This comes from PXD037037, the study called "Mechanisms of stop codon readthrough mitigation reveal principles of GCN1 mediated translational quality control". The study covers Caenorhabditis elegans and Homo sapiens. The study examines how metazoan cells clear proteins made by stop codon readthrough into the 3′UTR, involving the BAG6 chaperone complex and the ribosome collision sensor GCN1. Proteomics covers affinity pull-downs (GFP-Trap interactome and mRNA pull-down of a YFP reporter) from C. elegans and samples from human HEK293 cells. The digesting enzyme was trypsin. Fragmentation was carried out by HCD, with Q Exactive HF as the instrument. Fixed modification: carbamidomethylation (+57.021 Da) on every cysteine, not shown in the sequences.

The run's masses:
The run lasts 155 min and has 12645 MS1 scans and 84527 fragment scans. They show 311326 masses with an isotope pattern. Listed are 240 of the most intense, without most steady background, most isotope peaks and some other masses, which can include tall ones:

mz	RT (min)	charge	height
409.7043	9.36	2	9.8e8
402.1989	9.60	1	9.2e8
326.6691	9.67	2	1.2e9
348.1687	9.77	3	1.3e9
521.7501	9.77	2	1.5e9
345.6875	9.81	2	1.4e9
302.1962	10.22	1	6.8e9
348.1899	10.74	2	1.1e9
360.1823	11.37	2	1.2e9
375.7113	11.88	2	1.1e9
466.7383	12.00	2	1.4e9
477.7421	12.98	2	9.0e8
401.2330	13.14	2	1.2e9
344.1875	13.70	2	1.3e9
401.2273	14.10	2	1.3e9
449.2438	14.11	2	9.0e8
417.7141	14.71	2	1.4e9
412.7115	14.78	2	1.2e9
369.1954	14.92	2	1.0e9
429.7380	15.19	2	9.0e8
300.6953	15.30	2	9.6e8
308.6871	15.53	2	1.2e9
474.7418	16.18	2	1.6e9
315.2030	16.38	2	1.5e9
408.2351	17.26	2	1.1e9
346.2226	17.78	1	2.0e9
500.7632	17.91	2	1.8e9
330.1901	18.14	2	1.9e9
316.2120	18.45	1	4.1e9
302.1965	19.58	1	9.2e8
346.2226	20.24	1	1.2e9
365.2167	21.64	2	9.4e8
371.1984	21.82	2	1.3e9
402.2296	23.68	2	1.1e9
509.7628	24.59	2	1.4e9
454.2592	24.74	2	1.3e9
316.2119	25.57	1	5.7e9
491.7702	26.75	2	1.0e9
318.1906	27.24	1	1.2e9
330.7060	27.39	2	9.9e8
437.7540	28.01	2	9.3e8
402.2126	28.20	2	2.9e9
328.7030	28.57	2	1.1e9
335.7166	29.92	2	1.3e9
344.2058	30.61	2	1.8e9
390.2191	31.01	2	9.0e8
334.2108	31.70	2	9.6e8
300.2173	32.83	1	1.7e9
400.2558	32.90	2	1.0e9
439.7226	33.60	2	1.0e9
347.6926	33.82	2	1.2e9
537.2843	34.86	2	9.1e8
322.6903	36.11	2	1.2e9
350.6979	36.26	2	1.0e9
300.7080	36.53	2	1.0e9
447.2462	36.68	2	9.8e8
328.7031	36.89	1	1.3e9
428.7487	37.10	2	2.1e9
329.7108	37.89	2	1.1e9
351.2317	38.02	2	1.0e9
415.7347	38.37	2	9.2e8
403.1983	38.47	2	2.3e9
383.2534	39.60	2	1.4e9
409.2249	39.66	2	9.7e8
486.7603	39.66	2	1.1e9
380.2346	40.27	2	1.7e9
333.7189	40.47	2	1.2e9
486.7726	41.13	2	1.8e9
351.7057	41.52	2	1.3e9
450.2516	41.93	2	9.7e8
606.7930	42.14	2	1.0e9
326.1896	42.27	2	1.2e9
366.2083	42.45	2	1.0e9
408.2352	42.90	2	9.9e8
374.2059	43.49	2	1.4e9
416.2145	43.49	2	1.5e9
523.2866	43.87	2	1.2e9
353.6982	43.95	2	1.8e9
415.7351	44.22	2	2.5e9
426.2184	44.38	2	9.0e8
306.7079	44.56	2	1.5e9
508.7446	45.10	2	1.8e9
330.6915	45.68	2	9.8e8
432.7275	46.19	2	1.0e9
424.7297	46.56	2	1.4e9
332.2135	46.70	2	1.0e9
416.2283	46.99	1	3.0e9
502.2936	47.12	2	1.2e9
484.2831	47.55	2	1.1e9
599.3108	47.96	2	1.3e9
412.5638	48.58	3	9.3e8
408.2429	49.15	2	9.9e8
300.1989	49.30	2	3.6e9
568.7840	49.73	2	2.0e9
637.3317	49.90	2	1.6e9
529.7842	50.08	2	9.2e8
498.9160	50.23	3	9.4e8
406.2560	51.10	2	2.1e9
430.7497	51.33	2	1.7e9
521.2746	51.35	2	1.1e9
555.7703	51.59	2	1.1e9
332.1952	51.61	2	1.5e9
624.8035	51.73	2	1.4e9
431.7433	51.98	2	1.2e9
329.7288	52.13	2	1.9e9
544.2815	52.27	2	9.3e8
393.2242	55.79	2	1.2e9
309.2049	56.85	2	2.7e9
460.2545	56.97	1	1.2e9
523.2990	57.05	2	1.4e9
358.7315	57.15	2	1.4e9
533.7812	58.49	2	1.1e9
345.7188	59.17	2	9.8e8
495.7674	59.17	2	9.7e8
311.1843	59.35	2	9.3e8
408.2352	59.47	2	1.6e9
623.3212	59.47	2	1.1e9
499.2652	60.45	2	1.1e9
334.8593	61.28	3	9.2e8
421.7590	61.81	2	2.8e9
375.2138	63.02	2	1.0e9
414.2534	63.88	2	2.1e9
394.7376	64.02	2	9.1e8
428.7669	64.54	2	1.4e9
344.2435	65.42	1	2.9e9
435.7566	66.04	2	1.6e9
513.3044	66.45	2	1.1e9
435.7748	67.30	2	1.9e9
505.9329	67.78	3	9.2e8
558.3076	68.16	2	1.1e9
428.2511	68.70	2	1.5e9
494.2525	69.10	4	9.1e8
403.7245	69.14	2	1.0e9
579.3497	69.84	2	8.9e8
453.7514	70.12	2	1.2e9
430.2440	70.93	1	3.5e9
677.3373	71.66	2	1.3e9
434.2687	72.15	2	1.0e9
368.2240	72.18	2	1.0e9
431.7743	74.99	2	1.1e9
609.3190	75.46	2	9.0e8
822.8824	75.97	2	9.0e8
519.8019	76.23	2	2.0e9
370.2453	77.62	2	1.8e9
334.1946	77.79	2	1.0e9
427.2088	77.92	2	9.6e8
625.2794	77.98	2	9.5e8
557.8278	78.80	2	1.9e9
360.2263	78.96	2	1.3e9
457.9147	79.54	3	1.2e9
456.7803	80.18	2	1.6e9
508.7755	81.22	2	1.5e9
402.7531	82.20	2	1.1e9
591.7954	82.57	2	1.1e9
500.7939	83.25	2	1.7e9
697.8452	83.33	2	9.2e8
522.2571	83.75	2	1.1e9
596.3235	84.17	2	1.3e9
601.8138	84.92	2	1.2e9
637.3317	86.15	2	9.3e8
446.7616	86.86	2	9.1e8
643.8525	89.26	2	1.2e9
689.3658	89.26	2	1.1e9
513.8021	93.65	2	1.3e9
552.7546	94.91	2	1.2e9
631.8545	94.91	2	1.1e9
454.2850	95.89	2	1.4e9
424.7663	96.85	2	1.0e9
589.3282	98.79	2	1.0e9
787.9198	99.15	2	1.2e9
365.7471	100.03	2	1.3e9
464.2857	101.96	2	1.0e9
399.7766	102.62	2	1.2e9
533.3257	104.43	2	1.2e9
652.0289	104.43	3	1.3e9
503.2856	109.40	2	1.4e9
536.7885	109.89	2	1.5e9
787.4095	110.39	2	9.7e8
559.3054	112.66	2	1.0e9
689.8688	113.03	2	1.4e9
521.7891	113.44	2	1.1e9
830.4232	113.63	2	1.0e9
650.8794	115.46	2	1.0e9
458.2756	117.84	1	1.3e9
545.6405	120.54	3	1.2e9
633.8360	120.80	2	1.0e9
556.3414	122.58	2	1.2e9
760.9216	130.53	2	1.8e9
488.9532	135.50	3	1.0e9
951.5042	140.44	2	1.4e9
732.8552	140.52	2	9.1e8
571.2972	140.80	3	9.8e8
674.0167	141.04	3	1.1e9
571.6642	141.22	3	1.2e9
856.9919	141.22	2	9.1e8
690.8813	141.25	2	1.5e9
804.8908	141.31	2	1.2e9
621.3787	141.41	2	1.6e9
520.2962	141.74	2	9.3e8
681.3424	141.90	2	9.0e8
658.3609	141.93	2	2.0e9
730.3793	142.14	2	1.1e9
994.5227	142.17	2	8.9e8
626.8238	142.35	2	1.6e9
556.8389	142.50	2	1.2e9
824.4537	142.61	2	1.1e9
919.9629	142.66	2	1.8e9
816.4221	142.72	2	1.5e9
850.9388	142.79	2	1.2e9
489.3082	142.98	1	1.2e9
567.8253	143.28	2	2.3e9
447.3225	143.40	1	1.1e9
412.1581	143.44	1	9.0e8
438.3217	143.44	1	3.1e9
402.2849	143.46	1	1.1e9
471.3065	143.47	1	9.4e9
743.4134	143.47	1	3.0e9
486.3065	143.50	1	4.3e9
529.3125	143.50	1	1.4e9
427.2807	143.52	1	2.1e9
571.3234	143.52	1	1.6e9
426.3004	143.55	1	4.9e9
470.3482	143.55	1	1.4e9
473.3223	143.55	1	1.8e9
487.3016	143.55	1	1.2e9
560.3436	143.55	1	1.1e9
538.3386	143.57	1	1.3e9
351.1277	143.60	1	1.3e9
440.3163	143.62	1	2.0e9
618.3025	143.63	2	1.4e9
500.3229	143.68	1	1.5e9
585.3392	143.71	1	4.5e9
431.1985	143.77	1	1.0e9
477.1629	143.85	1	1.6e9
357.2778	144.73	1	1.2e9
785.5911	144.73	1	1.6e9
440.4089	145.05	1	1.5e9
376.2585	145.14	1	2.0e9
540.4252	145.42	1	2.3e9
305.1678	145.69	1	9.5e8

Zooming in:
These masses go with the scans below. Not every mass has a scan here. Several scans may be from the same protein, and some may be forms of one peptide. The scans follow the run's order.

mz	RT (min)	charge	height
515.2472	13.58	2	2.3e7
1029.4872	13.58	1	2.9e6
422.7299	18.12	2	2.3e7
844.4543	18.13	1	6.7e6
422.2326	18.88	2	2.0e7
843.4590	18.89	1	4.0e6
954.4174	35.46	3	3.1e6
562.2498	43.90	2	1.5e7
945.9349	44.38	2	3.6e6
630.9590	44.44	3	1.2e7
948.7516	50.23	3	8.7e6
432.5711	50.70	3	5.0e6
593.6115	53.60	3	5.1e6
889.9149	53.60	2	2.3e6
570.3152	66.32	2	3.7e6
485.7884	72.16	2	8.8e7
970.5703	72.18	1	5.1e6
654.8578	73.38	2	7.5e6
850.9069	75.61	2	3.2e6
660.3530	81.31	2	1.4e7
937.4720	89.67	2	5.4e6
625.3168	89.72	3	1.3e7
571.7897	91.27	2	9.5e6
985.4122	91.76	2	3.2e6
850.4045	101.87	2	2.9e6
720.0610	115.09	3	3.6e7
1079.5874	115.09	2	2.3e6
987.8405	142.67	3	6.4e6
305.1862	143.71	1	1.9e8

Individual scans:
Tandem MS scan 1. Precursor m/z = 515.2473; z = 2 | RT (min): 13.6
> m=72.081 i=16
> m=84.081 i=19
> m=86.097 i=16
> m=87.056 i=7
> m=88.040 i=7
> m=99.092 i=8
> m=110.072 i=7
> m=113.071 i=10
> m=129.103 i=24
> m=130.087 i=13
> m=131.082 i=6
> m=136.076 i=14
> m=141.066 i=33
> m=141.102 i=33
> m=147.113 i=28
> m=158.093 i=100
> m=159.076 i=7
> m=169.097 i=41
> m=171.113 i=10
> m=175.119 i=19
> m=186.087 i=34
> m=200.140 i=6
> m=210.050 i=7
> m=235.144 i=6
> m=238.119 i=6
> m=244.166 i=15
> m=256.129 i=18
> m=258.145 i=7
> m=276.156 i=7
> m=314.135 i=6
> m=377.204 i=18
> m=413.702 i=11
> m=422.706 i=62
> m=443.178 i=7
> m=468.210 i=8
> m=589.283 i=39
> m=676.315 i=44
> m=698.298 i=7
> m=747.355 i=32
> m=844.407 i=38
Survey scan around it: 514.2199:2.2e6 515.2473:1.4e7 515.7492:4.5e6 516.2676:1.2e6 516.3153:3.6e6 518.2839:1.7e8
Fragment assignments:
  84.081 imm(K-NH3)
  87.056 a1
  88.040 imm(D)
  129.103 y1-H2O
  130.087 y1-NH3
  131.082 AS-CO internal
  141.066 AS-H2O internal
  141.102 AP-CO internal
  147.113 y1
  158.093 a2
  159.076 AS internal
  169.097 AP internal
  186.087 b2
  238.119 PAS-H2O internal
  256.129 PAS internal
  258.145 y2-H2O
  276.156 y2
  314.135 PDT internal
  377.204 y3
  413.702 y8-H2O^2
  422.706 y8^2
  443.178 PDTE internal
  468.210 PASPD internal
  589.283 y5
  676.315 y6
  747.355 y7
  844.407 y8
Sequences that fit:
  NAPASPDTEK, 99%
From: J domain-containing protein (dnj-29, Q9U1V9)

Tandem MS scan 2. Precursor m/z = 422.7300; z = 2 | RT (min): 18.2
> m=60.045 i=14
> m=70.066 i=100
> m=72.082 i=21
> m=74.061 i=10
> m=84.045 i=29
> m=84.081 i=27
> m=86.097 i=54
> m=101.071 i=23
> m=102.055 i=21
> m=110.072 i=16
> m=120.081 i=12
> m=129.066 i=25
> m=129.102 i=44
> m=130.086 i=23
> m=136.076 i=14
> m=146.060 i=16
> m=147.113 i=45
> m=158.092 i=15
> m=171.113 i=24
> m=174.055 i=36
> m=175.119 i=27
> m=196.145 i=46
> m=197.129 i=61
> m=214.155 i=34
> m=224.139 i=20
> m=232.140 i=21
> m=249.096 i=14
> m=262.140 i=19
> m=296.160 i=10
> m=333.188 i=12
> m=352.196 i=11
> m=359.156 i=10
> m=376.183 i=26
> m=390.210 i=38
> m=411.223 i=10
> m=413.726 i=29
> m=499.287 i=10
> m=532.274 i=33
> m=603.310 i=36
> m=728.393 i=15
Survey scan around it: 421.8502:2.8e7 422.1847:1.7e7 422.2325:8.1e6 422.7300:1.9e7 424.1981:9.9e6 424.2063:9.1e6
Fragment assignments:
  72.082 imm(V)
  84.045 imm(Q-NH3)
  84.081 imm(K-NH3)
  86.097 imm(L/I)
  101.071 a1
  129.102 y1-H2O
  130.086 y1-NH3
  147.113 y1
  214.155 a2
  224.139 b2-H2O
  262.140 y2
  296.160 b3-NH3
  352.196 b4-H2O
  359.156 y3-NH3
  376.183 y3
  413.726 parent-H2O^2
  532.274 y5
  603.310 y6
Sequences that fit:
  QIAGVNDK, 99%
From: J domain-containing protein (dnj-29, Q9U1V9)

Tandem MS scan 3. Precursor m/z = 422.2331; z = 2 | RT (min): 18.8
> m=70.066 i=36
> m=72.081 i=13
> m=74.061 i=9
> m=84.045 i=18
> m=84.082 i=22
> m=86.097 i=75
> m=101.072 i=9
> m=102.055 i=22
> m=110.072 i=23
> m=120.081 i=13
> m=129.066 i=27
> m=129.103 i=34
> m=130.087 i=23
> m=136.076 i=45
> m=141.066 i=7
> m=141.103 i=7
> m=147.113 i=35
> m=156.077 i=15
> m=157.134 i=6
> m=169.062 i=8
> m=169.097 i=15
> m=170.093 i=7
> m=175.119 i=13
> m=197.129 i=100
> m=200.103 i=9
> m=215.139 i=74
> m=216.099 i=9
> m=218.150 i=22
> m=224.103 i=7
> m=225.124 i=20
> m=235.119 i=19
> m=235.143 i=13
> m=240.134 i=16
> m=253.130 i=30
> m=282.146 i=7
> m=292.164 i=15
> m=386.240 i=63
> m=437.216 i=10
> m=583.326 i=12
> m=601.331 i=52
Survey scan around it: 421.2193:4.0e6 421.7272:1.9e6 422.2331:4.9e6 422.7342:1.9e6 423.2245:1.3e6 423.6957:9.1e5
Fragment assignments:
  70.066 imm(P)
  74.061 imm(T)
  84.045 imm(E-H2O)
  84.082 imm(K-NH3)
  86.097 imm(L/I)
  102.055 a1
  129.103 y1-H2O
  130.087 y1-NH3
  141.103 PA-CO internal
  147.113 y1
  169.097 PA internal
  215.139 a2
  216.099 GGT internal
  218.150 y2
  225.124 b2-H2O
  235.143 y5-H2O^2
  240.134 PAA internal
  282.146 b3-H2O
  292.164 y7-H2O^2
  386.240 y4
  583.326 y7-H2O
  601.331 y7
Sequences that fit:
  EIGGTPAAK, 99%
From: V-type proton ATPase subunit S1 (vha-19, Q9TYW1)

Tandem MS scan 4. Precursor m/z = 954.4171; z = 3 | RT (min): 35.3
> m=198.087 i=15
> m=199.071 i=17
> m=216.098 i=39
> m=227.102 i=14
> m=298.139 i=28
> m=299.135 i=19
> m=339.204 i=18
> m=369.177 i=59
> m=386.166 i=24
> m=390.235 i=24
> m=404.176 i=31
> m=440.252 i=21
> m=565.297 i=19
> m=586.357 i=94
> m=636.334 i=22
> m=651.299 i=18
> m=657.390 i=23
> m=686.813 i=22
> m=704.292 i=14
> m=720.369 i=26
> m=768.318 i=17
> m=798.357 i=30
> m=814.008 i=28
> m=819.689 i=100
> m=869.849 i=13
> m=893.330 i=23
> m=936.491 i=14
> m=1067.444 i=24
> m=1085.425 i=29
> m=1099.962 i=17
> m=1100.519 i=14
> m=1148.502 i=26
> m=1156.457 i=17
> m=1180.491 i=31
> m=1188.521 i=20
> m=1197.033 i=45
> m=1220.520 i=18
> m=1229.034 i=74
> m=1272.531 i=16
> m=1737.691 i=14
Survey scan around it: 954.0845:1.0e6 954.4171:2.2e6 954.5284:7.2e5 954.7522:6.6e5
Fragment assignments:
  299.135 b3-H2O
  386.166 b4-H2O
  404.176 b4
  651.299 y11^2
  686.813 y12^2
  720.369 y6
  1067.444 y19^2
  1148.502 y21-CH4SO^2
  1180.491 y21^2
  1197.033 y22-CH4SO^2
  1220.520 y22-NH3^2
  1229.034 y22^2
  1272.531 y23^2
Sequences that fit:
  TSQSPPESNQETSDAHNQSDAM(+15.99)NQLK via the M+1 peak, 90%
From: Translational repressor ifet-1 (ifet-1, Q20898)

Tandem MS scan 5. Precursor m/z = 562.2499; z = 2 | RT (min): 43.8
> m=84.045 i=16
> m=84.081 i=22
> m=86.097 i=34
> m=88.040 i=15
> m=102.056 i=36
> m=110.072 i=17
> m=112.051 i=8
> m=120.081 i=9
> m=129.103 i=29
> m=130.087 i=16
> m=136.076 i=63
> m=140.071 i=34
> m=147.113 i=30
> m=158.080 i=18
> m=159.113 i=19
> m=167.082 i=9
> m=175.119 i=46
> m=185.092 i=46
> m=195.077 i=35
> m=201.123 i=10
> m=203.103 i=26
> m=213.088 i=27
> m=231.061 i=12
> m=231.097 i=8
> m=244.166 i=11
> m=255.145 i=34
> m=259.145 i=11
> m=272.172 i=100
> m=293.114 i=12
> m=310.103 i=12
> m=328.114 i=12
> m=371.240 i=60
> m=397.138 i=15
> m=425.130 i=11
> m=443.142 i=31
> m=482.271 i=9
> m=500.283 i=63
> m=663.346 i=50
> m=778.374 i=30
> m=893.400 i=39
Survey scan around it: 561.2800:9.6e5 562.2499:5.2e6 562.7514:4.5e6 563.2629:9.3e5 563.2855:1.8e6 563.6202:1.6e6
Fragment assignments:
  84.045 imm(E-H2O)
  88.040 imm(D)
  102.056 a1
  136.076 imm(Y)
  175.119 y1
  203.103 a2
  213.088 b2-H2O
  231.061 DD internal
  231.097 b2
  255.145 y2-NH3
  272.172 y2
  293.114 YE internal
  328.114 b3-H2O
  371.240 y3
  443.142 b4-H2O
  482.271 y4-H2O
  500.283 y4
  663.346 y5
  778.374 y6
  893.400 y7
Sequences that fit:
  ETDDYEVPR, 99%
From: J domain-containing protein (dnj-29, Q9U1V9)

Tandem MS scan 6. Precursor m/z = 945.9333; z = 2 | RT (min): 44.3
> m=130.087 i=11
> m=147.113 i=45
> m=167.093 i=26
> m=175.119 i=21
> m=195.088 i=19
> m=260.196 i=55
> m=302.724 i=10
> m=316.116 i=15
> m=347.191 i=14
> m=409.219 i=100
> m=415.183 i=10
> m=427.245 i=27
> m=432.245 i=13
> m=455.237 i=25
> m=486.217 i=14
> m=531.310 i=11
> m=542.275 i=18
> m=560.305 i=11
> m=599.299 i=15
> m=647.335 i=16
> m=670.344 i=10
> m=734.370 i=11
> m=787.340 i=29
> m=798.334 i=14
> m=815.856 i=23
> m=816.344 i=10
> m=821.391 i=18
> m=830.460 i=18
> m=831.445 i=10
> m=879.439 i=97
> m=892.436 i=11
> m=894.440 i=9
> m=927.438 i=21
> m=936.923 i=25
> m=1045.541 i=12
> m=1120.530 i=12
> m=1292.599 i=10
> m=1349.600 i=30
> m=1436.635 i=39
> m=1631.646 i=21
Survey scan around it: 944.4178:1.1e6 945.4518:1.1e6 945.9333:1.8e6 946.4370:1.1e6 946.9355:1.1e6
Fragment assignments:
  130.087 y1-NH3
  147.113 y1
  167.093 GH-CO internal
  195.088 GH internal
  260.196 y2
  427.245 a4
  432.245 y4
  455.237 b4
  542.275 b5
  560.305 y6
  599.299 b6
  647.335 y7
  734.370 y8
  787.340 y17^2
  815.856 y18^2
  816.344 b18^2
  821.391 y9
  892.436 y10
  936.923 parent-H2O^2
  1120.530 y12
  1349.600 y15
  1436.635 y16
  1631.646 b18
Sequences that fit:
  LFGHSGGDNNASSSGAGDIK, 99%
From: Translational repressor ifet-1 (ifet-1, Q20898)

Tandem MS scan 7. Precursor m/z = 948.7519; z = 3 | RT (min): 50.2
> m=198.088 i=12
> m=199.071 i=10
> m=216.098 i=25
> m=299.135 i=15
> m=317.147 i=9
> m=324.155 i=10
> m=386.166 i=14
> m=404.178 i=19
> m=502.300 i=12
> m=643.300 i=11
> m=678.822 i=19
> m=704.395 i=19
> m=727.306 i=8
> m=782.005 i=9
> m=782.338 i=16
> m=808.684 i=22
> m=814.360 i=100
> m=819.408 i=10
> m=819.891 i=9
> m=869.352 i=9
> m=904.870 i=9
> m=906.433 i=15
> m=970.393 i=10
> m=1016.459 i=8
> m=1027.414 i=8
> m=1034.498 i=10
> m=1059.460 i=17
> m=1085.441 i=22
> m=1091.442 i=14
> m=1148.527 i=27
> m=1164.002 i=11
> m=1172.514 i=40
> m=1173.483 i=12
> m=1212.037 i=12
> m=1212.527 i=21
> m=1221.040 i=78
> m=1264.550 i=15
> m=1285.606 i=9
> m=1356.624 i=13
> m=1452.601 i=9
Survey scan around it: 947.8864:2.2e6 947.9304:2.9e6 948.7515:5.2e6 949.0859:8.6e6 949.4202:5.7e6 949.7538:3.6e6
Fragment assignments:
  198.088 SQ-H2O internal
  216.098 SQ internal
  299.135 b3-H2O
  317.147 b3
  324.155 PPE internal
  386.166 b4-H2O
  404.178 b4
  502.300 y4
  643.300 y11^2
  678.822 y12^2
  814.360 b8
  819.408 y7
  906.433 y8
  1034.498 y9
  1059.460 y19^2
  1148.527 y10
  1164.002 y21-NH3^2
  1172.514 y21^2
  1212.037 y22-H2O^2
  1212.527 y22-NH3^2
  1221.040 y22^2
  1264.550 y23^2
  1285.606 y11
  1356.624 y12
Sequences that fit:
  TSQSPPESNQETSDAHNQSDAMNQLK, 90%
From: Translational repressor ifet-1 (ifet-1, Q20898)

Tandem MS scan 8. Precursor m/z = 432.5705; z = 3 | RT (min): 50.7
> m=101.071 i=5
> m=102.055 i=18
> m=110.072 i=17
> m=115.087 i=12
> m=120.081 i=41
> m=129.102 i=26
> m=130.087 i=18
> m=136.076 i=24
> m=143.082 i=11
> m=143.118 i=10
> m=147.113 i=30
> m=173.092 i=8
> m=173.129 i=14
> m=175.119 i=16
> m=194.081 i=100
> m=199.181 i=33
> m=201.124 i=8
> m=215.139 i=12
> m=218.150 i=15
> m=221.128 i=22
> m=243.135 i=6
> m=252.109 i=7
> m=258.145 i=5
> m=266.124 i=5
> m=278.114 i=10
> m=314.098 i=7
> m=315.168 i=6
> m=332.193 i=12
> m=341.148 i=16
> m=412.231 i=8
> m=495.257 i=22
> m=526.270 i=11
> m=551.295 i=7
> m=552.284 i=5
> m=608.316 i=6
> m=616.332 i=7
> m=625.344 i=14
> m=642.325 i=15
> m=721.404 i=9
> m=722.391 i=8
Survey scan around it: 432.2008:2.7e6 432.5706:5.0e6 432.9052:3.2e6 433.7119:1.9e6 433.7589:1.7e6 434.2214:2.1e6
Fragment assignments:
  101.071 imm(Q)
  102.055 imm(E)
  110.072 imm(H)
  129.102 y1-H2O
  130.087 y1-NH3
  147.113 y1
  199.181 a2
  258.145 y2-NH3
  412.231 y3
  526.270 y4
  608.316 y5-NH3
  625.344 y5
  721.404 y6-NH3
Sequences that fit:
  LIEDSIVNHQK, 90%
From: Plectrovirus-related protein (CELE_Y50D4A.10, U4PET7)

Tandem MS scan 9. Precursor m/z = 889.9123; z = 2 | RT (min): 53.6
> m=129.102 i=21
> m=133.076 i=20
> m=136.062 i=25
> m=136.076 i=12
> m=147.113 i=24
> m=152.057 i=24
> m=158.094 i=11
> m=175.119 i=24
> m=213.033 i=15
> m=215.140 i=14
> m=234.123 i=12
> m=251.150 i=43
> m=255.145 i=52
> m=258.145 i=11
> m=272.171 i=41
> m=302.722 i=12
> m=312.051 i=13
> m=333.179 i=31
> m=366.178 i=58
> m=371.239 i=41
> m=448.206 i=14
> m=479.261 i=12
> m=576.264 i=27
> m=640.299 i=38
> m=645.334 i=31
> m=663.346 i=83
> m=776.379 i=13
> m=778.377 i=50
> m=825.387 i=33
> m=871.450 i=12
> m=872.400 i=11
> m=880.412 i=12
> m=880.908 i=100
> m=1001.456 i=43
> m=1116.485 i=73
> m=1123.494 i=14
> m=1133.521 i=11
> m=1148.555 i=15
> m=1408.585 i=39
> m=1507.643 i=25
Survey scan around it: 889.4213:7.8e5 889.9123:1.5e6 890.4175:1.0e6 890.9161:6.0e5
Compared with scan 5, this peptide measures about 655.32 Da heavier. Shared peaks include that scan's y1, y2, y3, y5 and y6.
Fragment assignments:
  136.076 imm(Y)
  158.094 y1-NH3
  175.119 y1
  215.140 a2
  255.145 y2-NH3
  272.171 y2
  371.239 y3
  640.299 y10^2
  645.334 y5-H2O
  663.346 y5
  778.377 y6
  825.387 y13^2
  880.908 parent-H2O^2
  1001.456 b8
  1116.485 b9
  1123.494 y9
  1408.585 b11
  1507.643 b12
Sequences that fit:
  EIQERETDDYEVPR, 99%
From: J domain-containing protein (dnj-29, Q9U1V9)

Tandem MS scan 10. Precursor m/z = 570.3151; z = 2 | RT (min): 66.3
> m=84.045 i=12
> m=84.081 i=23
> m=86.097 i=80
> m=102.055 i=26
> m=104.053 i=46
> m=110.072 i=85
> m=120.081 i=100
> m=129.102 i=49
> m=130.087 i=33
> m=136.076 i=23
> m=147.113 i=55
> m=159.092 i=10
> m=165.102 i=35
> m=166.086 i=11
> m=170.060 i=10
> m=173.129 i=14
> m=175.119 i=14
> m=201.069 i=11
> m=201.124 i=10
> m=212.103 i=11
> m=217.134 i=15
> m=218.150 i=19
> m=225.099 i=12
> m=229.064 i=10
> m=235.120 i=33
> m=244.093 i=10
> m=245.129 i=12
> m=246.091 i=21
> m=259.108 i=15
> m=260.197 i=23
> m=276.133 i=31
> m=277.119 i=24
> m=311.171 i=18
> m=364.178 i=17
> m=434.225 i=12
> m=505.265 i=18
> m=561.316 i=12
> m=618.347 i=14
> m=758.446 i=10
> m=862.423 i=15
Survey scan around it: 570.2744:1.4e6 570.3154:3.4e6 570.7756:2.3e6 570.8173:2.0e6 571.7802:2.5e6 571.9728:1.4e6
Fragment assignments:
  84.045 imm(E-H2O)
  84.081 imm(K-NH3)
  86.097 imm(L/I)
  102.055 imm(E)
  110.072 imm(H)
  120.081 imm(F)
  129.102 y1-H2O
  130.087 y1-NH3
  147.113 y1
  217.134 PF-CO internal
  235.120 b2
  245.129 PF internal
  260.197 y2
  364.178 b3-H2O
  561.316 parent-H2O^2
  758.446 y7
  862.423 b8-H2O
Sequences that fit:
  HPFVGNVELK, 90%
From: Major facilitator superfamily (MFS) profile domain-containing protein (mfsc-1, D1MN75)

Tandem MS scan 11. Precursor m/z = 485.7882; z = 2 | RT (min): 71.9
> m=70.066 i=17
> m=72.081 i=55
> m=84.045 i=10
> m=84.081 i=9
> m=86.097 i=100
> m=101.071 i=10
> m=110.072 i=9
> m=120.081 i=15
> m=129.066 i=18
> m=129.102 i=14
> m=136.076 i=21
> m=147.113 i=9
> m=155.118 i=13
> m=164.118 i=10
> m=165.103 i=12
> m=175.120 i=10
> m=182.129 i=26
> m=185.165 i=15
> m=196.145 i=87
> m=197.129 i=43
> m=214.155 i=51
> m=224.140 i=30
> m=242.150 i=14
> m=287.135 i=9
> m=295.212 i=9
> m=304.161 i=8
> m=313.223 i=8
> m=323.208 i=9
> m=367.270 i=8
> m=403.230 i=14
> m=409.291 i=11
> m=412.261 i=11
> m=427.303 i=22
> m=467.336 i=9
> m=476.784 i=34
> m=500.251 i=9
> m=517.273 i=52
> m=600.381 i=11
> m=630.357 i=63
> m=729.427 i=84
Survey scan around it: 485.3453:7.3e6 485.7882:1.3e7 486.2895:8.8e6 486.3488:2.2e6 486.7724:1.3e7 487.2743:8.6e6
Fragment assignments:
  72.081 imm(V)
  84.045 imm(E-H2O)
  86.097 imm(L/I)
  101.071 a1
  214.155 a2
  224.140 b2-H2O
  242.150 b2
  287.135 y2-NH3
  304.161 y2
  313.223 a3
  323.208 b3-H2O
  403.230 y3
  412.261 b7^2
  476.784 parent-H2O^2
  500.251 y4-NH3
  517.273 y4
  630.357 y5
  729.427 y6
Sequences that fit:
  QIVINVRE, 99%
From: V-type proton ATPase subunit S1 (vha-19, Q9TYW1)

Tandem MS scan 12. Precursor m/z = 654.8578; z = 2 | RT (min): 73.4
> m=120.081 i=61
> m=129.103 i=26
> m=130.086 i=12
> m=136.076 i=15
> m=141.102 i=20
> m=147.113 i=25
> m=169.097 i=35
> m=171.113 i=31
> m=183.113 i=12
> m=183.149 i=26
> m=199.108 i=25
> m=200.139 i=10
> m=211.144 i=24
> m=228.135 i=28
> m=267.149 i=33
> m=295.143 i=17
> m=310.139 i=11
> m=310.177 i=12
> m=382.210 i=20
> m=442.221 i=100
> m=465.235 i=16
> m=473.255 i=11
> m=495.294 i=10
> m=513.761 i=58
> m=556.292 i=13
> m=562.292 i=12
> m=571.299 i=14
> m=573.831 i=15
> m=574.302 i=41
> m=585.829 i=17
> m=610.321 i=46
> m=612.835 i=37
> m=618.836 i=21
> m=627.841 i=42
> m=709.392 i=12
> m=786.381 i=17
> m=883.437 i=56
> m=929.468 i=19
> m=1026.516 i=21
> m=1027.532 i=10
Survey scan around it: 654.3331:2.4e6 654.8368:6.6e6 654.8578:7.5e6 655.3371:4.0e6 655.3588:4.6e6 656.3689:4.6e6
Fragment assignments:
  141.102 a2
  169.097 b2
  465.235 y9^2
  513.761 y10^2
  610.321 y12-NH3^2
  618.836 y12^2
  929.468 y9
  1026.516 y10
Sequences that fit:
  APLPPMANAAQAR via the M+1 peak, 40%
  PGPRGKPGKDGDK, 15%
From: Probable manganese-transporting ATPase catp-8 (catp-8, P90747), if the peptide is right

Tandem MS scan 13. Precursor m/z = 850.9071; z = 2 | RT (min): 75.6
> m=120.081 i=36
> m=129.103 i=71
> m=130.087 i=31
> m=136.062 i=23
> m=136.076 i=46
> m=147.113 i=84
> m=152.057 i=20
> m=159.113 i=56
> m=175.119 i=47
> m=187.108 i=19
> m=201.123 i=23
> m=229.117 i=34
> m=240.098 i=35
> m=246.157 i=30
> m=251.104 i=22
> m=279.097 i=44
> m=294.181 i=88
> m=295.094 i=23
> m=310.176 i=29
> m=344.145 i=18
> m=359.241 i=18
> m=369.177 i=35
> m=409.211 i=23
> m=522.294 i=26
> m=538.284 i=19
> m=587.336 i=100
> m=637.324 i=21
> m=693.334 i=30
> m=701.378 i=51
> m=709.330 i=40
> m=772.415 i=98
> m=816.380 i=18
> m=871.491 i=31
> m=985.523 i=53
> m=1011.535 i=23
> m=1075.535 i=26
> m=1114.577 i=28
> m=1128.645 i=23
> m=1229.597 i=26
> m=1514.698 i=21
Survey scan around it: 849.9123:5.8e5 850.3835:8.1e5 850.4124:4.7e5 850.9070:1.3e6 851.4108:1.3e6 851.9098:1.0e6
Fragment assignments:
  159.113 a2
  175.119 y1
  187.108 b2
  246.157 y2
  359.241 y3
  587.336 y5
  701.378 y6
  772.415 y7
  871.491 y8
  985.523 y9
  1114.577 y10
  1229.597 y11
  1514.698 y15
Sequences that fit:
  SVGGGNDENVANPMLAR, 99%
From: Translational repressor ifet-1 (ifet-1, Q20898)

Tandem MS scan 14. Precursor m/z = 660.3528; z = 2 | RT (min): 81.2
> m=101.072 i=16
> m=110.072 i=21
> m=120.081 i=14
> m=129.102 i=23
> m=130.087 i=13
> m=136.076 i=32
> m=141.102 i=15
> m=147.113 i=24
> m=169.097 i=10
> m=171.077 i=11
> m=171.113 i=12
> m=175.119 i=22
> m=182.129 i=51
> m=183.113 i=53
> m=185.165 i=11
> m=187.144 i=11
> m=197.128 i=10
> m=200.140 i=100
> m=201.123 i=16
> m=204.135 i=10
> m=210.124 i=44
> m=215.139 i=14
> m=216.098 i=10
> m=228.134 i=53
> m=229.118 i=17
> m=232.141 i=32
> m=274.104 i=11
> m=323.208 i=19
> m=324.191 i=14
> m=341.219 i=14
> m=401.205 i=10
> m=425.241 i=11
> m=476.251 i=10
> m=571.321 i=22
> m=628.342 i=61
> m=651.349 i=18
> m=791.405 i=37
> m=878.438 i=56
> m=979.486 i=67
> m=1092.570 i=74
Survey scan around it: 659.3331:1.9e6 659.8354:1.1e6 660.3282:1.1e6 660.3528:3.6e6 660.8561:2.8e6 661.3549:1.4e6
Fragment assignments:
  101.072 a1
  136.076 imm(Y)
  175.119 y1
  187.144 LT-CO internal
  197.128 LT-H2O internal
  200.140 a2
  210.124 b2-H2O
  215.139 LT internal
  228.134 b2
  232.141 y2
  323.208 b3-H2O
  324.191 b3-NH3
  341.219 b3
  425.241 b4-NH3
  571.321 y5
  628.342 y6
  651.349 parent-H2O^2
  791.405 y7
  878.438 y8
  979.486 y9
  1092.570 y10
Sequences that fit:
  QVLTSYGPIEGR, 99%
From: Carboxylesterase type B domain-containing protein (cest-25, Q9BL43)

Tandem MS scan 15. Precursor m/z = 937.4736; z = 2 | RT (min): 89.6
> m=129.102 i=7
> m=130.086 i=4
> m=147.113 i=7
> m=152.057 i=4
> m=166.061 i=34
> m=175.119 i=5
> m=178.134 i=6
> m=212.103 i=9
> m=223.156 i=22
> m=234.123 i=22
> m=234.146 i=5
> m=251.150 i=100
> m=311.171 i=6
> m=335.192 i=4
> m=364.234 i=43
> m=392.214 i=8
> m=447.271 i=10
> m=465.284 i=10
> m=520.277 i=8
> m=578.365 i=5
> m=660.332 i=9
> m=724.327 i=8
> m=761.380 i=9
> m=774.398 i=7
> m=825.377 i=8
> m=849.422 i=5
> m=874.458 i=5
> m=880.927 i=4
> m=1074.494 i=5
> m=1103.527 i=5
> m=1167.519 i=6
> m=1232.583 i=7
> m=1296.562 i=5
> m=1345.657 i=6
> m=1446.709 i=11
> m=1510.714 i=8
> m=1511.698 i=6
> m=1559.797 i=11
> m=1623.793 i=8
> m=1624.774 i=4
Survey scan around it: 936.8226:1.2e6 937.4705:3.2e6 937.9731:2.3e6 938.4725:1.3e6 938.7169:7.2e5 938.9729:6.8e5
Fragment assignments:
  129.102 y1-H2O
  130.086 y1-NH3
  147.113 y1
  223.156 a2
  234.146 y2
  251.150 b2
  335.192 y3
  364.234 b3
  392.214 y4
  447.271 b4-H2O
  465.284 b4
  520.277 y5
  578.365 b5
  660.332 y7-CH4SO
  724.327 y7
  761.380 b14-H2O^2
  825.377 y8
  874.458 y9-CH4SO
  880.927 y16^2
  1103.527 y11-CH4SO
  1167.519 y11
  1232.583 y12-CH4SO
  1296.562 y12
  1345.657 y13-CH4SO
  1446.709 y14-CH4SO
  1510.714 y14
  1559.797 y15-CH4SO
  1623.793 y15
Sequences that fit:
  IHLTLENDITGM(+15.99)QGTSK, 99%
From: V-type proton ATPase subunit S1 (vha-19, Q9TYW1)

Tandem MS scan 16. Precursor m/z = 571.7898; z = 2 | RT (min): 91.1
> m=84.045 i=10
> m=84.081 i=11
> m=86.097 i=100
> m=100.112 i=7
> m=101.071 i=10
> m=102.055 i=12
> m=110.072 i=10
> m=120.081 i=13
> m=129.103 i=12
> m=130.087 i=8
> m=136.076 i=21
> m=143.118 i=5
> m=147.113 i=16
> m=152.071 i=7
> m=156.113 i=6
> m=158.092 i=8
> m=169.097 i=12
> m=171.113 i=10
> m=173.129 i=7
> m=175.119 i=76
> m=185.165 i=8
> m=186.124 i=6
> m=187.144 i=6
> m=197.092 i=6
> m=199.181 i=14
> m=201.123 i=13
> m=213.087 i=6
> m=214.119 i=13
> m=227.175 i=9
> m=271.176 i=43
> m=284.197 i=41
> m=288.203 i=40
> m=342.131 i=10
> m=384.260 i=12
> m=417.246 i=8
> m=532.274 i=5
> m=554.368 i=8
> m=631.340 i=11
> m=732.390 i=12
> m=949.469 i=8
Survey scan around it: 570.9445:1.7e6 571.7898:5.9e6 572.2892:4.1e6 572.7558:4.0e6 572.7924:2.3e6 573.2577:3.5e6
Fragment assignments: no ion series assigned
Sequences that fit: unassigned

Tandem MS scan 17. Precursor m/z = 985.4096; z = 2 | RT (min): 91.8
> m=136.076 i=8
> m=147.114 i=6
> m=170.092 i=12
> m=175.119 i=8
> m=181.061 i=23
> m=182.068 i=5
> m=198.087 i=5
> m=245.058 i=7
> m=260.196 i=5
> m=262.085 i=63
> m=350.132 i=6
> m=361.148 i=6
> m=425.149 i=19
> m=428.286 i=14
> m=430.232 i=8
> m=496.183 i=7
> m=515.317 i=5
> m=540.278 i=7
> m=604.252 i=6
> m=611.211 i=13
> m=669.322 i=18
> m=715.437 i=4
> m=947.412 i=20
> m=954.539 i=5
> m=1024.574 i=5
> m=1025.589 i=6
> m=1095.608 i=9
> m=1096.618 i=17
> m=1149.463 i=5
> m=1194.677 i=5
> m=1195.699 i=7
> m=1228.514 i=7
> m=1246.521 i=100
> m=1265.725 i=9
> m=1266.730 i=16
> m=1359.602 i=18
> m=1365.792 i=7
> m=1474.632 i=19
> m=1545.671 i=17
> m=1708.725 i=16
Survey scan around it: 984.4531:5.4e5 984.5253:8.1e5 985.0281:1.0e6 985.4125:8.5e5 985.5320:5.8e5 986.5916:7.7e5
Fragment assignments:
  136.076 imm(Y)
  175.119 y1
  198.087 b2-CH4SO
  245.058 b2-NH3
  262.085 b2
  350.132 YAD internal
  361.148 b3-CH4SO
  425.149 b3
  496.183 b4
  540.278 y4
  611.211 b5
  669.322 y5
  947.412 y7
  1149.463 y9
  1228.514 y10-H2O
  1246.521 y10
  1359.602 y11
  1474.632 y12
  1545.671 y13
  1708.725 y14
Sequences that fit:
  NM(+15.99)YADLPSDYDETYTR, 99%
From: Probable manganese-transporting ATPase catp-8 (catp-8, P90747)

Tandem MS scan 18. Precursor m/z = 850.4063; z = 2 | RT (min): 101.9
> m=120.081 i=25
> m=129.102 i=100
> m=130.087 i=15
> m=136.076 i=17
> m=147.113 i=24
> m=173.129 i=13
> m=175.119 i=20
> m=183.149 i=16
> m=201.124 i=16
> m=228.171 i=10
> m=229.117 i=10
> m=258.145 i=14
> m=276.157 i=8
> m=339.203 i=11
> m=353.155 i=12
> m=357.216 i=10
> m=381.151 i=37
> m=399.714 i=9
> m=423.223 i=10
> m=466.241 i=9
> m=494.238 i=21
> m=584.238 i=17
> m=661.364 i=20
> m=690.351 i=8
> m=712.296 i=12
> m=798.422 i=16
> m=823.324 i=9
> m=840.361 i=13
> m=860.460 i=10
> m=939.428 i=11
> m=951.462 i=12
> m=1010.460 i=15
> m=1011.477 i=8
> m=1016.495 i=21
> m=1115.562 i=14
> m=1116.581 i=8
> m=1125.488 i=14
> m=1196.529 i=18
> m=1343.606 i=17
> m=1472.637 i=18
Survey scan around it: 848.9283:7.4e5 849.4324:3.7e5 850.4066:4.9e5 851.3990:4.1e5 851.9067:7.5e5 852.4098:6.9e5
Fragment assignments:
  120.081 imm(F)
  129.102 y1-H2O
  130.087 y1-NH3
  147.113 y1
  201.124 VE-CO internal
  228.171 b2
  229.117 VE internal
  258.145 y2-H2O
  276.157 y2
  339.203 b3-H2O
  357.216 b3
  423.223 y3
  690.351 b6
  712.296 y5
  823.324 y6-NH3
  840.361 y6
  860.460 b8
  939.428 y7
  1010.460 y8
  1125.488 y9
  1196.529 y10
  1343.606 y11
  1472.637 y12
Sequences that fit:
  KVEFADAVQQ(+0.98)CFEK, 80%
From: GILT-like protein F37H8.5 (F37H8.5, O17861), if the peptide is right

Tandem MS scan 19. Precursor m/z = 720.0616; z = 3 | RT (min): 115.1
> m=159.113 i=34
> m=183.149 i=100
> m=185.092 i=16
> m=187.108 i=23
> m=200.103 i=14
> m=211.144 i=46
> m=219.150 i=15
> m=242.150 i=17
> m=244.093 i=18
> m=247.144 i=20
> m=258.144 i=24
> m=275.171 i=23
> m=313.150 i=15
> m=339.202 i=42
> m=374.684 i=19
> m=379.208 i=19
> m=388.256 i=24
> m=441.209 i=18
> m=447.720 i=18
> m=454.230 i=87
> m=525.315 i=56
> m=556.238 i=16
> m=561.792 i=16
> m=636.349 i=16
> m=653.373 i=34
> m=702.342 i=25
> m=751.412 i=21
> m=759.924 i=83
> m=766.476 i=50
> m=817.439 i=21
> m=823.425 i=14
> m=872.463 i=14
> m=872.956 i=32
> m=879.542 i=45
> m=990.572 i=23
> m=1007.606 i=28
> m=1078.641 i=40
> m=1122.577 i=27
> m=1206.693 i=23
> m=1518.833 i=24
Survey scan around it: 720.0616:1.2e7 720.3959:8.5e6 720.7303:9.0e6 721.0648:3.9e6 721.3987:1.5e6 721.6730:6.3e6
Fragment assignments:
  159.113 a2
  183.149 PL-CO internal
  185.092 SP internal
  187.108 b2
  200.103 QA internal
  211.144 PL internal
  242.150 LQ internal
  244.093 QD internal
  258.144 y2-NH3
  275.171 y2
  313.150 PSQ internal
  339.202 PLQ internal
  379.208 LQH internal
  388.256 y3
  441.209 PSQQ internal
  454.230 PLQD internal
  525.315 y4
  636.349 y5-NH3
  653.373 y5
  751.412 y13-NH3^2
  759.924 y13^2
  817.439 y14^2
  872.463 y15-H2O^2
  872.956 y15-NH3^2
  879.542 y7
  990.572 y8-NH3
  1007.606 y8
  1078.641 y9
  1206.693 y10
  1518.833 y13
Sequences that fit:
  VSPLQDPSQQAQLLQHLQK, 99%
From: Translational repressor ifet-1 (ifet-1, Q20898)

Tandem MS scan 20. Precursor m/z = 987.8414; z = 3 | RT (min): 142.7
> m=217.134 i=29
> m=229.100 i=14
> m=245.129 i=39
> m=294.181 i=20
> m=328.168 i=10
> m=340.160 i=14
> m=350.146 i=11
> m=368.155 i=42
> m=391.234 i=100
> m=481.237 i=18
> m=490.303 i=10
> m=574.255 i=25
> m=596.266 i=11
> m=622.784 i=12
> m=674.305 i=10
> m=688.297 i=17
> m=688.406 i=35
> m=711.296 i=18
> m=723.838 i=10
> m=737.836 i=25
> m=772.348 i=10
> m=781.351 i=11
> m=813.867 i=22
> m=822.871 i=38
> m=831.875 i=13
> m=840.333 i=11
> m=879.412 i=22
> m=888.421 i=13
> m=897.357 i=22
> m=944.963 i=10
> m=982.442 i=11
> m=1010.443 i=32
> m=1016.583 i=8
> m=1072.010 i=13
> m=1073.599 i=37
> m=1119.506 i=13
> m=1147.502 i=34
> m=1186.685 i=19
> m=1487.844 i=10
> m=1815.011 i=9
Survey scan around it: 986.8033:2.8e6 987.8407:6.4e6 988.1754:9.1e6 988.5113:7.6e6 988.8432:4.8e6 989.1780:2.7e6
Fragment assignments:
  217.134 PF-CO internal
  229.100 PM internal
  245.129 PF internal
  294.181 y2
  328.168 PMV internal
  340.160 a3
  350.146 b3-H2O
  368.155 b3
  391.234 y3
  481.237 b4
  490.303 y4
  574.255 b10^2
  596.266 b5
  622.784 b11^2
  688.297 b12^2
  688.406 y6
  711.296 b6
  737.836 b13^2
  772.348 b14-H2O^2
  781.351 b14^2
  822.871 b15-H2O^2
  831.875 b15^2
  840.333 b7
  879.412 b16-H2O^2
  888.421 b16^2
  897.357 b8
  944.963 b17^2
  982.442 a9
  1010.443 b9
  1016.583 y10
  1072.010 b21-H2O^2
  1073.599 y11
  1119.506 a10
  1147.502 b10
  1186.685 y12
  1487.844 y15
  1815.011 y18
Sequences that fit:
  (+42.01)-TSHLDDEGLHPMVSTLLGGGTLPTVPFK, 99%
From: Translational repressor ifet-1 (ifet-1, Q20898)

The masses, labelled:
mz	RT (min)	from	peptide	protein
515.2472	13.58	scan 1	NAPASPDTEK	dnj-29
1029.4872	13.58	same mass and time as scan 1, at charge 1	NAPASPDTEK	dnj-29
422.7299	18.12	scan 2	QIAGVNDK	dnj-29
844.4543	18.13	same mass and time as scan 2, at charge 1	QIAGVNDK	dnj-29
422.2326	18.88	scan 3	EIGGTPAAK	vha-19
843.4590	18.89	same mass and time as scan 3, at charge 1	EIGGTPAAK	vha-19
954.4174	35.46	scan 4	TSQSPPESNQETSDAHNQSDAM(+15.99)NQLK via the M+1 peak	ifet-1
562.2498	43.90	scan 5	ETDDYEVPR	dnj-29
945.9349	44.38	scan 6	LFGHSGGDNNASSSGAGDIK	ifet-1
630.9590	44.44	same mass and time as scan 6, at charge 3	LFGHSGGDNNASSSGAGDIK	ifet-1
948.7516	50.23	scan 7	TSQSPPESNQETSDAHNQSDAMNQLK	ifet-1
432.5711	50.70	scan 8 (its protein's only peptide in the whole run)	LIEDSIVNHQK	Plectrovirus-related protein (U4PET7) (rests on one peptide)
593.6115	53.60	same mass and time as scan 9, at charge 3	EIQERETDDYEVPR	dnj-29
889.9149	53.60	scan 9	EIQERETDDYEVPR	dnj-29
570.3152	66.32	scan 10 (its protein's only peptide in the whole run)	HPFVGNVELK	mfsc-1 (rests on one peptide)
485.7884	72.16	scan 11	QIVINVRE	vha-19
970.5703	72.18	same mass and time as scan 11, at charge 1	QIVINVRE	vha-19
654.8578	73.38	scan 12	APLPPMANAAQAR via the M+1 peak (only a guess)	catp-8, if the peptide is right
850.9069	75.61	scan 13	SVGGGNDENVANPMLAR	ifet-1
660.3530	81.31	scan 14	QVLTSYGPIEGR	cest-25
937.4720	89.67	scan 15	IHLTLENDITGM(+15.99)QGTSK	vha-19
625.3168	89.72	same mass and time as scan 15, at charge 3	IHLTLENDITGM(+15.99)QGTSK	vha-19
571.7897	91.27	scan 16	unknown	-
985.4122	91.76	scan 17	NM(+15.99)YADLPSDYDETYTR	catp-8
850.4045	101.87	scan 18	KVEFADAVQQ(+0.98)CFEK (uncertain)	F37H8.5, if the peptide is right
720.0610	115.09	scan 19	VSPLQDPSQQAQLLQHLQK	ifet-1
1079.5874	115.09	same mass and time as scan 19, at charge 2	VSPLQDPSQQAQLLQHLQK	ifet-1
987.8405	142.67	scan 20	(+42.01)-TSHLDDEGLHPMVSTLLGGGTLPTVPFK	ifet-1
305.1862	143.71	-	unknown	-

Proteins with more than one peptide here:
- Scans 1, 2, 5 and 9: 4 peptides of J domain-containing protein (dnj-29, Q9U1V9). These scans cover residues 266-279, 283-290 and 548-557 of its 752 residues.
- Scans 3, 11 and 15: 3 peptides of V-type proton ATPase subunit S1 (vha-19, Q9TYW1). These scans cover residues 27-35, 259-275 and 444-451 of its 451 residues.
- Scans 4, 6, 7, 13, 19 and 20: 5 peptides of Translational repressor ifet-1 (ifet-1, Q20898). These scans cover residues 2-29, 340-376, 396-414 and 575-600 of its 761 residues.